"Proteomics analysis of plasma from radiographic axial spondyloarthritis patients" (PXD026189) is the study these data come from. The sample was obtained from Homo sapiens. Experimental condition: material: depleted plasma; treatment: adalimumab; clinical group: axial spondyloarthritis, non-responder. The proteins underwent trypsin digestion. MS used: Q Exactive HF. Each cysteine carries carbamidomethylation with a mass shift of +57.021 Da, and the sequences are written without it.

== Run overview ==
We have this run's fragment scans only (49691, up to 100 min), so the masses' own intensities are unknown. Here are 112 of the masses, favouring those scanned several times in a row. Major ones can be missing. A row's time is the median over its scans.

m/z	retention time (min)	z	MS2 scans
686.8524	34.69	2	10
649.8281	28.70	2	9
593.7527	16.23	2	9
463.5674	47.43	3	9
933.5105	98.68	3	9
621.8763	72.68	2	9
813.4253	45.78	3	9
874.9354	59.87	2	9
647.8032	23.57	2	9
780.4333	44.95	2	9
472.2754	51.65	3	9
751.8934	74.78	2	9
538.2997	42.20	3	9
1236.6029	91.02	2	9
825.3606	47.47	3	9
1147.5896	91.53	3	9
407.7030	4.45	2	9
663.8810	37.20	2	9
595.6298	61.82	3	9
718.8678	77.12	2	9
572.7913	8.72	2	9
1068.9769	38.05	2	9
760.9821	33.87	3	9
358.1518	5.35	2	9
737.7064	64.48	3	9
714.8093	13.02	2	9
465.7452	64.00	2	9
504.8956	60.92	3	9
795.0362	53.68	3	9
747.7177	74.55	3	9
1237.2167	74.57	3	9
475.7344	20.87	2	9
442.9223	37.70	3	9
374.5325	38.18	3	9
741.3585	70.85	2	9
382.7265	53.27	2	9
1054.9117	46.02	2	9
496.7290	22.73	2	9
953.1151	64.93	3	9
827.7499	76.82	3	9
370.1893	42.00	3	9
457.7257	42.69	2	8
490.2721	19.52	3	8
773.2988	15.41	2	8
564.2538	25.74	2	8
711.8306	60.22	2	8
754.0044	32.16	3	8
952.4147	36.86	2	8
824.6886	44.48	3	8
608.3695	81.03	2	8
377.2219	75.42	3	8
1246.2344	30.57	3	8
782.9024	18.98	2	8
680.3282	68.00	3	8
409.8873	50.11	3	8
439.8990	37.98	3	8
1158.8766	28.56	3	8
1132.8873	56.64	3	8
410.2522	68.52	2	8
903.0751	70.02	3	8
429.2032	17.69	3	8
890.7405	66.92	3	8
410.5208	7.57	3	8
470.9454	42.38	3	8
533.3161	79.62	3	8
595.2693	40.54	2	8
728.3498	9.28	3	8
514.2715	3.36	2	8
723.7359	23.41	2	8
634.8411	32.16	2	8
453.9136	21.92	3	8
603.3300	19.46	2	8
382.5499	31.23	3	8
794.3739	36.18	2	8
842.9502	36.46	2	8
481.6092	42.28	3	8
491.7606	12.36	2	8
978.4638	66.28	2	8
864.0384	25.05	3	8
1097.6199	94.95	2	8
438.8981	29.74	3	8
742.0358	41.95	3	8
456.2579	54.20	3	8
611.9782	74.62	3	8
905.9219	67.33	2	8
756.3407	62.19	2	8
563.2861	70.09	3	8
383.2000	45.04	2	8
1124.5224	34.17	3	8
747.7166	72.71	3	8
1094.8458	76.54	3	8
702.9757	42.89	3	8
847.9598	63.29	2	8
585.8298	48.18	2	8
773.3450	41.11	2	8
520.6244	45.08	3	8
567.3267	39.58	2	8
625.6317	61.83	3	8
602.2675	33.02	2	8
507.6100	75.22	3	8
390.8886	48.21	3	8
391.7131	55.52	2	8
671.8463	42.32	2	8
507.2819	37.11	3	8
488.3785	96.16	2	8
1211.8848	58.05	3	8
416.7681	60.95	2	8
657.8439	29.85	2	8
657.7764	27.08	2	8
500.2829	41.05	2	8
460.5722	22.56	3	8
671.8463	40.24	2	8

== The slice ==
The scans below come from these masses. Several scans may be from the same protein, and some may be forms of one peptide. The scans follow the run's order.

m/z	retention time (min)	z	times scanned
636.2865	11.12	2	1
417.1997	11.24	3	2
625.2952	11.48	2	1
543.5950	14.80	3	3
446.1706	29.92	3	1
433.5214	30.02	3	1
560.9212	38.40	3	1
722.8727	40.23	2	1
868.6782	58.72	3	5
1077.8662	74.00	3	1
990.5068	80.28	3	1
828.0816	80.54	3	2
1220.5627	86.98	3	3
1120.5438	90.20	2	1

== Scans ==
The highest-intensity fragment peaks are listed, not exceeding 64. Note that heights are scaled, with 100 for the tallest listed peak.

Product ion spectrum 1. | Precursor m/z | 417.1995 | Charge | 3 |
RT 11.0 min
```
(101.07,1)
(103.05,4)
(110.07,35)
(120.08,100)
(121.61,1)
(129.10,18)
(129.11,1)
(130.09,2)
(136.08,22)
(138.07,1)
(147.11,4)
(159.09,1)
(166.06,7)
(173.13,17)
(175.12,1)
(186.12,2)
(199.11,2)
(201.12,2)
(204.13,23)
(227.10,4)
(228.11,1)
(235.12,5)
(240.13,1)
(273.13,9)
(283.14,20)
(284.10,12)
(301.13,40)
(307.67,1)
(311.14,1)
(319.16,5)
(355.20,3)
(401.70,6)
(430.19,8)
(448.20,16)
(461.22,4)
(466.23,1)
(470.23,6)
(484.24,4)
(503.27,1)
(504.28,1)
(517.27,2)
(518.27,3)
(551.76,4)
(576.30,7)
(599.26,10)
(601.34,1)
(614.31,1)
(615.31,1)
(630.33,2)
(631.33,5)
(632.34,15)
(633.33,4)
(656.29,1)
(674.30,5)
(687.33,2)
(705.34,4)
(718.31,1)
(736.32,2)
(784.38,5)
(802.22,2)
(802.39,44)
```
Annotation: 110.07: Imm-H, 120.08: Imm-F, 129.10: y1-H2O, 130.09: y1-NH3, 136.08: Imm-Y, 147.11: y1, 186.12: y2-H2O, 199.11: int(PE-CO), 204.13: y2, 227.10: int(PE), 235.12: int(HP), 273.13: int(YH-CO), 283.14: a2, 301.13: int(YH), 311.14: b2, 319.16: y3, 355.20: int(PEK), 401.70: b6 2+, 430.19: b3-H2O, 448.20: b3, 461.22: y8-H2O 2+, 466.23: b7 2+, 470.23: y8 2+, 484.24: int(PEKE), 551.76: y9 2+, 576.30: y5, 599.26: int(PEKED), 656.29: b5-H2O, 674.30: b5, 687.33: y6-H2O, 705.34: y6, 784.38: b6-H2O, 802.39: b6
Sequence: FYHPEKEDGK (0.99)
From: Complement C3 (C3, P01024)

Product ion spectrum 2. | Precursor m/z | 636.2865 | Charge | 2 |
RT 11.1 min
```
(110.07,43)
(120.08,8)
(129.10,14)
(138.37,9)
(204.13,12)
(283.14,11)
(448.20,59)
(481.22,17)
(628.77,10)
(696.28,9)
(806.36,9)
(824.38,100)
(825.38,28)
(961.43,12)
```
Compared with scan 1, this peptide measures about 21.98 Da heavier. Shared peaks include that scan's b3 and y2. Shifted by that mass, divided by the ion's charge: scan 1's b5 to 696.28, b6 to 824.38, y8 2+ to 481.22.
Annotation: 110.07: Imm-H, 120.08: Imm-F, 129.10: y1-H2O, 204.13: y2, 283.14: a2, 448.20: b3, 481.22: y8 2+, 696.28: b5, 806.36: b6-H2O, 824.38: b6, 961.43: y8
Sequence: FYHPEKEDGK and a sodium ion in place of a proton (+21.982 Da), position not fixed by the fragments (0.90)
From: Complement C3 (C3, P01024)

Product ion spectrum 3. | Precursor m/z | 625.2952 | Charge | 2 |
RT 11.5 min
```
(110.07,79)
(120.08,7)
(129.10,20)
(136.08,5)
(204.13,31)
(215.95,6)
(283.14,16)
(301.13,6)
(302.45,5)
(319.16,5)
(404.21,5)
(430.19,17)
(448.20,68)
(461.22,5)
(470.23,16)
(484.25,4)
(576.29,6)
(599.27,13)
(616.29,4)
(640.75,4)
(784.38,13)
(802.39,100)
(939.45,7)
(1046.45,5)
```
The same neutral mass as scan 1, in a different charge state and at about the same time. Recurring here: scan 1's b3, b6, y2, y3, y5 and y8 2+.
Annotation: 110.07: Imm-H, 120.08: Imm-F, 129.10: y1-H2O, 136.08: Imm-Y, 204.13: y2, 283.14: a2, 301.13: int(YH), 319.16: y3, 430.19: b3-H2O, 448.20: b3, 461.22: y8-H2O 2+, 470.23: y8 2+, 576.29: y5, 616.29: precursor-H2O 2+, 784.38: b6-H2O, 802.39: b6, 939.45: y8, 1046.45: b8
Sequence: FYHPEKEDGK (0.99)
From: Complement C3 (C3, P01024)

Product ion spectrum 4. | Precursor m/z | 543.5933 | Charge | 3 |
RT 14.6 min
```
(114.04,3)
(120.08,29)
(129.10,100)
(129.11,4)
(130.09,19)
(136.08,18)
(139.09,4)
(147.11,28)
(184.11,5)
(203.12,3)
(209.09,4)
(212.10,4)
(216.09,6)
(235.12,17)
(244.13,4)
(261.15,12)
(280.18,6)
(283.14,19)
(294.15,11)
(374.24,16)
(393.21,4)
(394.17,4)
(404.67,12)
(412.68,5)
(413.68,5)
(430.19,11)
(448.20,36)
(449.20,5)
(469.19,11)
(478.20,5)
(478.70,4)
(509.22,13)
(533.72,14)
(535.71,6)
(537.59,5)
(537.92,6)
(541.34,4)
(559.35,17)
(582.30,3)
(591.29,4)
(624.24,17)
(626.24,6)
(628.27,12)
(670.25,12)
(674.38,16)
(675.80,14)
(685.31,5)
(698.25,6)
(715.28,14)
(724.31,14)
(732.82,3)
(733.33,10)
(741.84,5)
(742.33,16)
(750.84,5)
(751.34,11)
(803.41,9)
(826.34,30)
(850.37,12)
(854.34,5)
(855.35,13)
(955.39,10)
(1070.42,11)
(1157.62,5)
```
Annotation: 120.08: Imm-F, 129.10: y1-H2O, 130.09: y1-NH3, 136.08: Imm-Y, 147.11: y1, 235.12: int(HP), 244.13: y2-NH3, 261.15: y2, 280.18: y5 2+, 283.14: a2, 374.24: y3, 393.21: y7-H2O 2+, 404.67: b6-H2O 2+, 413.68: b6 2+, 430.19: b3-H2O, 448.20: b3, 469.19: b7-H2O 2+, 478.20: b7 2+, 535.71: b8 2+, 537.59: precursor-H2O 3+, 537.92: precursor-NH3 3+, 559.35: y5, 591.29: y10 2+, 628.27: b10 2+, 670.25: a5, 674.38: y6, 675.80: b11-H2O 2+, 698.25: b5, 732.82: b12-H2O 2+, 733.33: b12-NH3 2+, 741.84: b12 2+, 803.41: y7, 826.34: b6, 955.39: b7, 1070.42: b8
Sequence: FYHPEKEDGKLNK with an aluminium ion in place of three protons (+23.958 Da) (unlocalised) (0.90)
From: Complement C3 (C3, P01024)

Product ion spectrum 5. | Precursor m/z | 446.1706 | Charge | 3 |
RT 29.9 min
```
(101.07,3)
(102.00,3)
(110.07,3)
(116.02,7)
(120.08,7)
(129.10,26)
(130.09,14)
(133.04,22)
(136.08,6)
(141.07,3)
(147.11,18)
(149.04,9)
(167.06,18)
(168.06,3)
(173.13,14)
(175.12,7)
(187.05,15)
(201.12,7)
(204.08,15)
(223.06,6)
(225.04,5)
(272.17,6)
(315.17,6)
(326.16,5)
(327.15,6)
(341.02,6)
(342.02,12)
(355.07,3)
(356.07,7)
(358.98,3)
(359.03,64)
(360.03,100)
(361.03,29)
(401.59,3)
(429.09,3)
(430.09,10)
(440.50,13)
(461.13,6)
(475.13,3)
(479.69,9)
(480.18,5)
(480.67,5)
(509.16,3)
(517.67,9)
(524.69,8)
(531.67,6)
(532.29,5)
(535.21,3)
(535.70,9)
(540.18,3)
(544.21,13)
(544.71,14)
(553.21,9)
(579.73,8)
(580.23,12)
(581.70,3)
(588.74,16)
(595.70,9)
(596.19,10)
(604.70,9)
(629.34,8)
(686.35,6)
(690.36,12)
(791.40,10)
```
Annotation: 101.07: Imm-Q, 120.08: Imm-F, 129.10: y1-H2O, 130.09: y1-NH3, 133.04: a1, 147.11: y1, 204.08: a2, 440.50: precursor-NH3 3+, 479.69: y7-H2O 2+, 480.18: y7-NH3 2+, 544.21: y8-H2O 2+, 544.71: y8-NH3 2+, 553.21: y8 2+, 579.73: y9-H2O 2+, 580.23: y9-NH3 2+, 588.74: y9 2+
Sequence: CAEENCFIQK plus a calcium ion in place of two protons (+37.947 Da), site not determined (0.30)
From: Complement C3 (C3, P01024), if the peptide is right

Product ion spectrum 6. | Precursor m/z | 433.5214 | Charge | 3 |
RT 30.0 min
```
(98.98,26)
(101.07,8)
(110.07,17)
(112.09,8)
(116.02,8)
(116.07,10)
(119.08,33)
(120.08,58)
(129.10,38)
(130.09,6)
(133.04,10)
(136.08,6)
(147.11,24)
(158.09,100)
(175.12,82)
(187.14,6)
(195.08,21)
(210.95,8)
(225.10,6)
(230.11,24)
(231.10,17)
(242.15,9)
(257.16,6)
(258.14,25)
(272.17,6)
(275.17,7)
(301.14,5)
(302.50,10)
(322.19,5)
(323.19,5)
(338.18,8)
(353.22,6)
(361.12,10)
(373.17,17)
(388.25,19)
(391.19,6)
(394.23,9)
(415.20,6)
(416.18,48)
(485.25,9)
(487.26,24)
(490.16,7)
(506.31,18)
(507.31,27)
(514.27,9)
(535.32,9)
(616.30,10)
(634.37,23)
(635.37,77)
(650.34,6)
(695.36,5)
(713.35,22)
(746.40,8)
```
Annotation: 101.07: Imm-Q, 120.08: Imm-F, 129.10: y1-H2O, 130.09: y1-NH3, 133.04: a1, 147.11: y1, 257.16: y2-H2O, 258.14: y2-NH3, 275.17: y2, 361.12: b3, 388.25: y3, 490.16: b4, 535.32: y4, 695.36: y5
Sequence: CAEENCFIQK (0.99)
From: Complement C3 (C3, P01024)

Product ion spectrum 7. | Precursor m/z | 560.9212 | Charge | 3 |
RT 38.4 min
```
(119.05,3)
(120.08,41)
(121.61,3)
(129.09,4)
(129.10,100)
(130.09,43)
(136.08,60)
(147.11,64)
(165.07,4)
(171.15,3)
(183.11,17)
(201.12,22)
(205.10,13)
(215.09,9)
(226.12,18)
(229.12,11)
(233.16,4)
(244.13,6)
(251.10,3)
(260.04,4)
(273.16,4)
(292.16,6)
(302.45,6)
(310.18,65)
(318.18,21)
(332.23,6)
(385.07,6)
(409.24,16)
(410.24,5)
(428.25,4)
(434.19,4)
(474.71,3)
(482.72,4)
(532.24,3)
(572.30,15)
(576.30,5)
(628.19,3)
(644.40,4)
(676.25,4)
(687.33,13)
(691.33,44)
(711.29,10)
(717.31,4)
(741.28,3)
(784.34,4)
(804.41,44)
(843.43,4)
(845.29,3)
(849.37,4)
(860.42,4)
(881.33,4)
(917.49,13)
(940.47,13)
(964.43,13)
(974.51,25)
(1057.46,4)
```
Annotation: 129.10: y1-H2O, 130.09: y1-NH3, 136.08: Imm-Y, 147.11: y1, 201.12: a2, 229.12: b2, 244.13: int(DK), 292.16: y2-H2O, 310.18: y2, 409.24: y3, 410.24: b4-H2O, 428.25: b4, 434.19: y7 2+, 482.72: y8 2+, 572.30: y4, 711.29: y5, 784.34: y13 2+, 849.37: y7-H2O, 964.43: y8
Sequence: LDKACEPGVDYVYK with an aluminium ion in place of three protons (+23.958 Da); the site is not settled (0.90)
From: Complement C3 (C3, P01024)

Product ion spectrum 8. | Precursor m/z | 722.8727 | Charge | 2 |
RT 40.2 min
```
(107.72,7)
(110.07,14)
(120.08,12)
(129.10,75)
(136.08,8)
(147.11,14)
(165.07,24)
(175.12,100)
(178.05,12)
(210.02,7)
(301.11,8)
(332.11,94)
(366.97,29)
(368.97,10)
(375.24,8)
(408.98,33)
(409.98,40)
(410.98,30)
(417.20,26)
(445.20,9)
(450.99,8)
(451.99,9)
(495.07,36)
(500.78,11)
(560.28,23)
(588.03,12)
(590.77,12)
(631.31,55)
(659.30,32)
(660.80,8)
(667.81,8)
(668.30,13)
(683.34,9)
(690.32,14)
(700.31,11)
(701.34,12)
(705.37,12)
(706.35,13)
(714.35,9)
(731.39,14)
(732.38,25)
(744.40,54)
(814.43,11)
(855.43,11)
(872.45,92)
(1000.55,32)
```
Annotation: 175.12: y1, 332.11: b3, 417.20: a4, 445.20: b4, 500.78: y9 2+, 560.28: y5, 631.31: y6, 701.34: b6, 744.40: y7, 814.43: b7, 855.43: y8-NH3, 872.45: y8, 1000.55: y9
Sequence: TDDLKQLANGVDR (0.99)
From: Complement C3 (C3, P01024)

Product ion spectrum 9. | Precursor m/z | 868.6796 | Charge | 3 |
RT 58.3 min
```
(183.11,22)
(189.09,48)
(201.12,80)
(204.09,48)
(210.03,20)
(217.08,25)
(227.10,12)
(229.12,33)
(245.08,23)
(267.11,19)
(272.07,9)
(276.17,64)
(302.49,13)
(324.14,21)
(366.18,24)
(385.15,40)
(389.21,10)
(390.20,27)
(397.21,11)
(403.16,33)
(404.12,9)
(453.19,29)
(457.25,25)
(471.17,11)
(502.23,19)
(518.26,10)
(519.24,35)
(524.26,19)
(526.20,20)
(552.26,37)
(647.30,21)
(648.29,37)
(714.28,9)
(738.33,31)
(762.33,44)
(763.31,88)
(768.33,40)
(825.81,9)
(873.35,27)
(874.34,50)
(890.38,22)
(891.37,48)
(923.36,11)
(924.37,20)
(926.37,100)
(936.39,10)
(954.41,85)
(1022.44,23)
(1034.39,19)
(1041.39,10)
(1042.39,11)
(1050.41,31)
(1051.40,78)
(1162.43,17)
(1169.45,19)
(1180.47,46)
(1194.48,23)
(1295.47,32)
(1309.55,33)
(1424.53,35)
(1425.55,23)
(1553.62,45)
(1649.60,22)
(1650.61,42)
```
Annotation: 189.09: a2, 201.12: int(VE-CO), 217.08: b2, 227.10: int(PE), 229.12: int(VE), 245.08: int(ED), 267.11: int(EH), 324.14: int(HW), 366.18: int(VEH), 385.15: b3-H2O, 390.20: y3, 403.16: b3, 453.19: int(EHW), 471.17: int(PEED), 502.23: b4, 519.24: y4, 526.20: y8 2+, 552.26: int(WVEH), 648.29: y5, 763.31: y6, 768.33: b6, 825.81: y13 2+, 873.35: y7-H2O, 874.34: y7-NH3, 891.37: y7, 936.39: b7-H2O, 954.41: b7, 1034.39: b16-H2O 2+, 1051.40: y8, 1162.43: y9-H2O, 1194.48: y18 2+, 1295.47: y10, 1309.55: b10, 1553.62: b12, 1650.61: y13
Sequence: DTWVEHWPEEDECQDEENQ(deam)K (0.85) or DTWVEHWPEEDECQDEEN(deam)QK (0.15)
The doubt is over which residue is modified.
From: Complement C3 (C3, P01024)

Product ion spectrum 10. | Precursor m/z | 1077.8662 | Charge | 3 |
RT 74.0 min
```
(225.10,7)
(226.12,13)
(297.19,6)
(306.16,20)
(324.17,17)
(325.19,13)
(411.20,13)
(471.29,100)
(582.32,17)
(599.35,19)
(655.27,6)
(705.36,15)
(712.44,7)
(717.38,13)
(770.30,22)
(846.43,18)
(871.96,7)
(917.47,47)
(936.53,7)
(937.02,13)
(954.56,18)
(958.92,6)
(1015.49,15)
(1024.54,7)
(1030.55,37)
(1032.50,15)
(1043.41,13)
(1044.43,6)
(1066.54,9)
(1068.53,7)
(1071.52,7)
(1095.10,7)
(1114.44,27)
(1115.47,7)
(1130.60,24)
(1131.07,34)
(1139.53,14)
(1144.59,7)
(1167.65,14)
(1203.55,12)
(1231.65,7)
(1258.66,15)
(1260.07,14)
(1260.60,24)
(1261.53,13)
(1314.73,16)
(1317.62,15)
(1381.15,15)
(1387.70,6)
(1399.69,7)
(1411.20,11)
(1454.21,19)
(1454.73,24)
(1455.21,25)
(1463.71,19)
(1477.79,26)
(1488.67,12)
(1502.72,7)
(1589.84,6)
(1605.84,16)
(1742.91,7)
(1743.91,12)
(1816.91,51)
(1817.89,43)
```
Annotation: 225.10: int(SH), 226.12: int(QP), 306.16: b3-H2O, 324.17: b3, 325.19: int(PGAV), 411.20: b4, 471.29: y5, 582.32: y6-NH3, 599.35: y6, 655.27: b6, 712.44: y7, 770.30: b7, 871.96: y15 2+, 954.56: y9, 958.92: b16 2+, 1015.49: y26 3+, 1043.41: b9, 1071.52: precursor-H2O 3+, 1114.44: b10, 1203.55: b20 2+, 1260.07: b21 2+, 1261.53: b11, 1314.73: y12, 1454.21: y25 2+, 1477.79: y13, 1488.67: b13, 1605.84: y14, 1742.91: y15, 1743.91: y15 iso1
Sequence: VSHSEDDCLAFKVHQYFNVELIQPGAVK at M+1 (0.45) or VSHSEDDCLAFKVHQ(deam)YFNVELIQPGAVK (0.40)
Deamidation and a 13C precursor both add about 1 Da.
From: Complement C3 (C3, P01024), if the peptide is right

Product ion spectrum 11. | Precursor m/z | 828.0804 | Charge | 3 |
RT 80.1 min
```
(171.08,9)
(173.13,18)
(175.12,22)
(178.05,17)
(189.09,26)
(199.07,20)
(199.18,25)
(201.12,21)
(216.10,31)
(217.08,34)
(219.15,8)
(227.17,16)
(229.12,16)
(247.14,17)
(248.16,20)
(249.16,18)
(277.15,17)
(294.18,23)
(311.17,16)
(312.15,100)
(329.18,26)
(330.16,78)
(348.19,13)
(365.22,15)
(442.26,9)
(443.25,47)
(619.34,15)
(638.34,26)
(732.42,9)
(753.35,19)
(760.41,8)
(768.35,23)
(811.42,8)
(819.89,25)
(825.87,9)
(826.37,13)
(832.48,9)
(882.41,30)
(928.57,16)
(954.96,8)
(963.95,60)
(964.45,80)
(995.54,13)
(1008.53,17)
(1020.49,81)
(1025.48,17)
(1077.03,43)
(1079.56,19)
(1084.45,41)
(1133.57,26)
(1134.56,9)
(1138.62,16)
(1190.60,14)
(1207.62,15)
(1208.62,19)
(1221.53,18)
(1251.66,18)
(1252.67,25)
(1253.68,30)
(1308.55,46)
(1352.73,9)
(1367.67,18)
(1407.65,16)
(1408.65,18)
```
Annotation: 189.09: a2, 199.07: b2-H2O, 199.18: int(LI-CO), 201.12: int(LD-CO), 217.08: b2, 227.17: int(LI), 229.12: int(LD), 277.15: y2-NH3, 294.18: y2, 312.15: b3-H2O, 330.16: b3, 348.19: y3-NH3, 365.22: y3, 443.25: b4, 638.34: y5, 753.35: y6, 768.35: y13 2+, 825.87: y14 2+, 826.37: y14 2+ iso1, 832.48: b7, 882.41: y15 2+, 954.96: y16-H2O 2+, 963.95: y16 2+, 964.45: y16 2+ iso1, 1020.49: y17 2+, 1077.03: y18 2+, 1084.45: y9, 1133.57: y19 2+, 1221.53: y10, 1308.55: y11, 1407.65: y12, 1408.65: y12 iso1
Sequence: N(deam)TLIIYLDKVSHSEDDCLAFK (0.95)
From: Complement C3 (C3, P01024)

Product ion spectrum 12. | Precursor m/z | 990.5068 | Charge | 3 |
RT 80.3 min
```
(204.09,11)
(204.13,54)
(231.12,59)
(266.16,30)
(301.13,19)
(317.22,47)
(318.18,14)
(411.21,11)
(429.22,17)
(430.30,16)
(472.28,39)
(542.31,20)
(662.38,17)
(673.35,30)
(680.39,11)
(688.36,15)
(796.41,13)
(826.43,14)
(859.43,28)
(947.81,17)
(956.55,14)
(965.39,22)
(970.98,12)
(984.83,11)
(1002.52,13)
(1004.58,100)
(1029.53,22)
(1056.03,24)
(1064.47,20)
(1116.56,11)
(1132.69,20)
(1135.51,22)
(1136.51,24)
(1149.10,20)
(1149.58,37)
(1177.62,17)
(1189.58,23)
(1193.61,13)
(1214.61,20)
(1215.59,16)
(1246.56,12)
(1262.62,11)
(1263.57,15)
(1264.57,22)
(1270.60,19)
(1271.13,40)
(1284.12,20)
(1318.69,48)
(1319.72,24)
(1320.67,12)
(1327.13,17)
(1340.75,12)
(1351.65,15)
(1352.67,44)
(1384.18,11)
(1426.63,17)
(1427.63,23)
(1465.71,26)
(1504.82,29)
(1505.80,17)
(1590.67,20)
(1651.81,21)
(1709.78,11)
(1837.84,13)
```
Annotation: 204.13: y2, 266.16: b2, 301.13: int(HY), 317.22: y3, 411.21: b3-H2O, 429.22: b3, 430.30: y4, 542.31: b4, 662.38: y6-H2O, 673.35: b5, 680.39: y6, 859.43: b6, 947.81: y24 3+, 970.98: y17 2+, 984.83: precursor-NH3 3+, 1004.58: y9, 1029.53: b8, 1056.03: y19 2+, 1116.56: b9, 1132.69: y10, 1149.10: y20 2+, 1214.61: y21 2+, 1262.62: y22-NH3 2+, 1270.60: b21 2+, 1271.13: y22 2+, 1327.13: b22 2+, 1352.67: y23 2+, 1465.71: b12, 1504.82: y13, 1837.84: b15
Sequence: KHYLMWGLSSDFWGEKPNLSYIIGK (0.99)
From: Complement C3 (C3, P01024)
Another precursor seems to contribute: GFLAYYQAVDLDECASR/2 at m/z 989.45, with 318.18: b3, 965.39: y8, 1064.47: y9, 1135.51: y10, 1426.63: y12

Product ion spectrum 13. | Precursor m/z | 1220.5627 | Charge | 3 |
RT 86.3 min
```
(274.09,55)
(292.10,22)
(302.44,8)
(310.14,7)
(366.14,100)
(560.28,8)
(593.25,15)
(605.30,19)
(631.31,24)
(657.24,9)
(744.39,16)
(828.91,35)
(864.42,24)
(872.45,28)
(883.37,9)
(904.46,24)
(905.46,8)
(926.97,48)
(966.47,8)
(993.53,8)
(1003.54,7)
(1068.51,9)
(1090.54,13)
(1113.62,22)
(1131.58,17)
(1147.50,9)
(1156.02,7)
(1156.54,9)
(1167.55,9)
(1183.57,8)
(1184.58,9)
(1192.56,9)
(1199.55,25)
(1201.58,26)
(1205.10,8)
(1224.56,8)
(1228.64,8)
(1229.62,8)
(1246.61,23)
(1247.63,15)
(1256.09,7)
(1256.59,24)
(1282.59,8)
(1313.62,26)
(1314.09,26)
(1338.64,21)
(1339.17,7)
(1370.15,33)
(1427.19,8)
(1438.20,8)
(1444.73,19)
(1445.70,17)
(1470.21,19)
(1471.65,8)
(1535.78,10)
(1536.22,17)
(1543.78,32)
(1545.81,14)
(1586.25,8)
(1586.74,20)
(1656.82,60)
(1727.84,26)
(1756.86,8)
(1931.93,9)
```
Annotation: 560.28: y5, 631.31: y6, 744.39: y7, 828.91: y15 2+, 864.42: y16 2+, 872.45: y8, 966.47: y18 2+, 1113.62: y10, 1147.50: b11, 1156.02: y21 2+, 1167.55: y22-CH4SO 2+, 1199.55: y22 2+, 1228.64: y11, 1256.09: y23 2+, 1256.59: y23 2+ iso1, 1313.62: y24 2+, 1370.15: y25 2+, 1438.20: y27-CH4SO 2+, 1444.73: y13, 1470.21: y27 2+, 1586.25: y29 2+, 1586.74: y29 2+ iso1, 1656.82: y15, 1727.84: y16, 1931.93: y18
Sequence: GDQDATMSILDISM(ox)MTGFAPDTDDLKQLANGVDR at M+2 (0.55) or GDQDATMSILDISMM(ox)TGFAPDTDDLKQLANGVDR at M+2 (0.45)
The doubt is over which residue is modified.
From: Complement C3 (C3, P01024)

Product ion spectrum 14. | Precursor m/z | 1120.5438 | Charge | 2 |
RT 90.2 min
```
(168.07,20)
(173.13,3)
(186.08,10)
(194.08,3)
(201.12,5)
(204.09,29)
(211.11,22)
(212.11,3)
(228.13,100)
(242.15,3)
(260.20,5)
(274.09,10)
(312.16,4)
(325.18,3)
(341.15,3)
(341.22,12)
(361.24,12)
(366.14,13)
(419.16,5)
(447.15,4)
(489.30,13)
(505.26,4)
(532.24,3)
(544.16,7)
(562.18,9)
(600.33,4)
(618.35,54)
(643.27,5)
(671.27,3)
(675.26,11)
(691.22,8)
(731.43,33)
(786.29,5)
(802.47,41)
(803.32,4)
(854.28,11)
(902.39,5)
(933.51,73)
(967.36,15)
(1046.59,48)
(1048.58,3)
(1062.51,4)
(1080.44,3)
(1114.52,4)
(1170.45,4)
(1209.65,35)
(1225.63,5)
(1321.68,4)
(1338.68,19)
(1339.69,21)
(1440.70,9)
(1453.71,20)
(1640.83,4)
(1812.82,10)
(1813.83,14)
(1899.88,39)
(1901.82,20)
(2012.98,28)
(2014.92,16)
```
Annotation: 173.13: int(LS-CO), 201.12: int(LS), 211.11: b2-NH3, 228.13: b2, 242.15: int(QL), 260.20: y2, 341.22: b3, 361.24: y3, 447.15: int(SN(-nh3)DF), 489.30: y4, 600.33: y5-H2O, 618.35: y5, 731.43: y6, 802.47: y7, 902.39: b8, 933.51: y8, 1046.59: y9, 1209.65: y10, 1321.68: y11-NH3, 1338.68: y11, 1339.69: y11 iso1, 1453.71: y12, 1812.82: y15, 1813.83: y15 iso1, 1899.88: y16
Sequence: VQLSN(-nh3)DFDEYIMAIEQTIK (0.70)
From: Complement C3 (C3, P01024), if the peptide is right

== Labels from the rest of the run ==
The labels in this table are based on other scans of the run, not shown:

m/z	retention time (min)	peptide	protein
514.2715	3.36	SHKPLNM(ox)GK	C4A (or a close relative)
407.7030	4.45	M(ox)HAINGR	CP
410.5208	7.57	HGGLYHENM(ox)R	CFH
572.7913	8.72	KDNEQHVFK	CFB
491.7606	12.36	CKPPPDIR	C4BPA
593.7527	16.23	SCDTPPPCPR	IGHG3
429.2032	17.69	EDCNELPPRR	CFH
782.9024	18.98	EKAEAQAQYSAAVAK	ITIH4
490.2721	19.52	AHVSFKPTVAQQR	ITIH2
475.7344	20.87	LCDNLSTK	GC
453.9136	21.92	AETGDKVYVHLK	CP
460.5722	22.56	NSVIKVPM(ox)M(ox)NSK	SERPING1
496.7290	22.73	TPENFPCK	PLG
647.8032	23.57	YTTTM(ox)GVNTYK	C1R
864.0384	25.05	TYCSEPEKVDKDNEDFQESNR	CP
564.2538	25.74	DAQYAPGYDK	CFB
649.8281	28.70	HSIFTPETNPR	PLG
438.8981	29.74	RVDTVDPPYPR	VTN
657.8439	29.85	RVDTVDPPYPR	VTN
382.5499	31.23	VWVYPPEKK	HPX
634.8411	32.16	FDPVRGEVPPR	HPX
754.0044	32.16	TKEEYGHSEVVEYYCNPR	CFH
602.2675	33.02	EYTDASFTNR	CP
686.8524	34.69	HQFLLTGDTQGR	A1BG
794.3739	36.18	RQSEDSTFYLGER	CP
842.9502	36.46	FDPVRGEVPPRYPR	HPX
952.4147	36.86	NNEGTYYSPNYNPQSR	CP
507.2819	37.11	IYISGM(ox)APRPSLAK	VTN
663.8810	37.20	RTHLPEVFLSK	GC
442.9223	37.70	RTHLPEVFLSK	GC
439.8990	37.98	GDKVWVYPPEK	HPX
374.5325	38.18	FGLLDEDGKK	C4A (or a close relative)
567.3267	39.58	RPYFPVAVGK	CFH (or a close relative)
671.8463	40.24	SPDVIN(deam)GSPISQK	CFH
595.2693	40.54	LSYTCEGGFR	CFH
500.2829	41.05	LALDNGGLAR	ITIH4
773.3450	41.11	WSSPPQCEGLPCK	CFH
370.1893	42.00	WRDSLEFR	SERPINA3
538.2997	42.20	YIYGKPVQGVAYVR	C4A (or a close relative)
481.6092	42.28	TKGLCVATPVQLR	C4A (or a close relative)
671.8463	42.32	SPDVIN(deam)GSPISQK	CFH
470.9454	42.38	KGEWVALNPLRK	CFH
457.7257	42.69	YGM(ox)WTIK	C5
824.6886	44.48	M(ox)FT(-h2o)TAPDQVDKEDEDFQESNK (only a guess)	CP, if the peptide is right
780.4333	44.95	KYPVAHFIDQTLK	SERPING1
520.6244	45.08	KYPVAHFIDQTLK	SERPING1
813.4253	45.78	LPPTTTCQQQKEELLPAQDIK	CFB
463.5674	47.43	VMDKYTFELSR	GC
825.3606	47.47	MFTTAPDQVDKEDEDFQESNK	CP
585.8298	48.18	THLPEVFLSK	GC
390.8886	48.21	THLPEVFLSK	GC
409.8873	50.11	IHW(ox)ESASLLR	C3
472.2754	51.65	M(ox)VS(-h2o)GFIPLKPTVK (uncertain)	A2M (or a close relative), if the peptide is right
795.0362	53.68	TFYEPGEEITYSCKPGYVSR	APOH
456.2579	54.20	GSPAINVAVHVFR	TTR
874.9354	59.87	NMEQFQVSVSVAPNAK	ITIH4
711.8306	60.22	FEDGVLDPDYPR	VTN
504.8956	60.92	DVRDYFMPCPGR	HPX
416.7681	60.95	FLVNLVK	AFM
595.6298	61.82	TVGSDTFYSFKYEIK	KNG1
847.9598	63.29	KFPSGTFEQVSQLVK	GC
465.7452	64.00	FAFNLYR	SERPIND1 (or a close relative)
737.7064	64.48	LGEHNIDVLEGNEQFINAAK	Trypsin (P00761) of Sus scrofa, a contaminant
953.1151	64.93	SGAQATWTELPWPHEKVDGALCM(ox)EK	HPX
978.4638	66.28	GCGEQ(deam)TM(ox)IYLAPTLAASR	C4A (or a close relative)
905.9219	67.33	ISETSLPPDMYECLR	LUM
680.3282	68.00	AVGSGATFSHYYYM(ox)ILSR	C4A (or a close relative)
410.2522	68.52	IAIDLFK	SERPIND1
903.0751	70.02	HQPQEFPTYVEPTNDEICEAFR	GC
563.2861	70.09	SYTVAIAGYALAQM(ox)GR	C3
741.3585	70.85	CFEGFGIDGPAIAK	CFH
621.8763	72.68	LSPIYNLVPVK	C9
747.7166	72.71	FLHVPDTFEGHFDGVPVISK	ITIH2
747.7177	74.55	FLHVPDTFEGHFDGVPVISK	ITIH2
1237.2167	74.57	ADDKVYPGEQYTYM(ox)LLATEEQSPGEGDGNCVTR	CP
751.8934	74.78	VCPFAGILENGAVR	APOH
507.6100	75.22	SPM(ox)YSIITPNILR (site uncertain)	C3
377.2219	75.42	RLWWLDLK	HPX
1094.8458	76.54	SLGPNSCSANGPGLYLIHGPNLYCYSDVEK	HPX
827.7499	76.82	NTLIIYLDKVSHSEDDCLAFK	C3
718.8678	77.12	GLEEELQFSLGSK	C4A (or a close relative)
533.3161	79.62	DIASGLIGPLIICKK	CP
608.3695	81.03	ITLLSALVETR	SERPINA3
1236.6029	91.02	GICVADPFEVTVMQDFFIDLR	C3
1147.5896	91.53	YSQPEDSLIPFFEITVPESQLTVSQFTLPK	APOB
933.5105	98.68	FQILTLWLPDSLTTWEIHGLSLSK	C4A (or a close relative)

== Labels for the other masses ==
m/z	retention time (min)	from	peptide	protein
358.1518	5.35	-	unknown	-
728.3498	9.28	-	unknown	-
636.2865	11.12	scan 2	FYHPEKEDGK with a sodium ion in place of a proton (+21.982 Da) (unlocalised)	C3
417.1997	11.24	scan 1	FYHPEKEDGK	C3
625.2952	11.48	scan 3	FYHPEKEDGK	C3
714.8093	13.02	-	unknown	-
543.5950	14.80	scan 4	FYHPEKEDGKLNK with an aluminium ion in place of three protons (+23.958 Da); the site is not settled	C3
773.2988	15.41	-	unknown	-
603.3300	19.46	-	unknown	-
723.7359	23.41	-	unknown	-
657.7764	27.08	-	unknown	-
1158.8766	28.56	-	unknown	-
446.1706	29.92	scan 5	CAEENCFIQK, carrying a calcium ion in place of two protons (+37.947 Da) at an undetermined site (only a guess)	C3, if the peptide is right
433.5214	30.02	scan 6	CAEENCFIQK	C3
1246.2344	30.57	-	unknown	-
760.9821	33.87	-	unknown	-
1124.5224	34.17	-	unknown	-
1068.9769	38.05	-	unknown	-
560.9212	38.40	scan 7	LDKACEPGVDYVYK, carrying an aluminium ion in place of three protons (+23.958 Da) at an undetermined site	C3
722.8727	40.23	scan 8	TDDLKQLANGVDR	C3
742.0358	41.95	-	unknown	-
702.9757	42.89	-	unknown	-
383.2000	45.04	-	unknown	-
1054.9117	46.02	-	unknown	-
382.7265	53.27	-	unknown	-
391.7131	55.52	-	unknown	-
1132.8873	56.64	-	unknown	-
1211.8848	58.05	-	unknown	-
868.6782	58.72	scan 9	DTWVEHWPEEDECQDEENQ(deam)K (site uncertain)	C3
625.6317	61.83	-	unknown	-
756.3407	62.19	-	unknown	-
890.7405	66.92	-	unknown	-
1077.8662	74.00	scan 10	VSHSEDDCLAFKVHQYFNVELIQPGAVK at M+1 (only a guess)	C3, if the peptide is right
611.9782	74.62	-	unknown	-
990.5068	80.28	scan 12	KHYLMWGLSSDFWGEKPNLSYIIGK	C3
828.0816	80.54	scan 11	N(deam)TLIIYLDKVSHSEDDCLAFK	C3
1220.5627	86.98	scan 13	GDQDATMSILDISM(ox)MTGFAPDTDDLKQLANGVDR at M+2 (site uncertain)	C3
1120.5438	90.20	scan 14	VQLSN(-nh3)DFDEYIMAIEQTIK (uncertain)	C3, if the peptide is right
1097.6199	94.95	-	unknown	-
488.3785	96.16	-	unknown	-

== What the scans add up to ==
- Scans 1, 2, 3, 4, 6, 7, 8, 9, 11, 12 and 13: 9 peptides of Complement C3 (C3, P01024). These scans cover residues 1394-1427, 1442-1462, 1492-1504, 1513-1522, 1533-1546 and 1600-1644 of its 1663 residues. Scans 5, 10 and 14 may belong here too.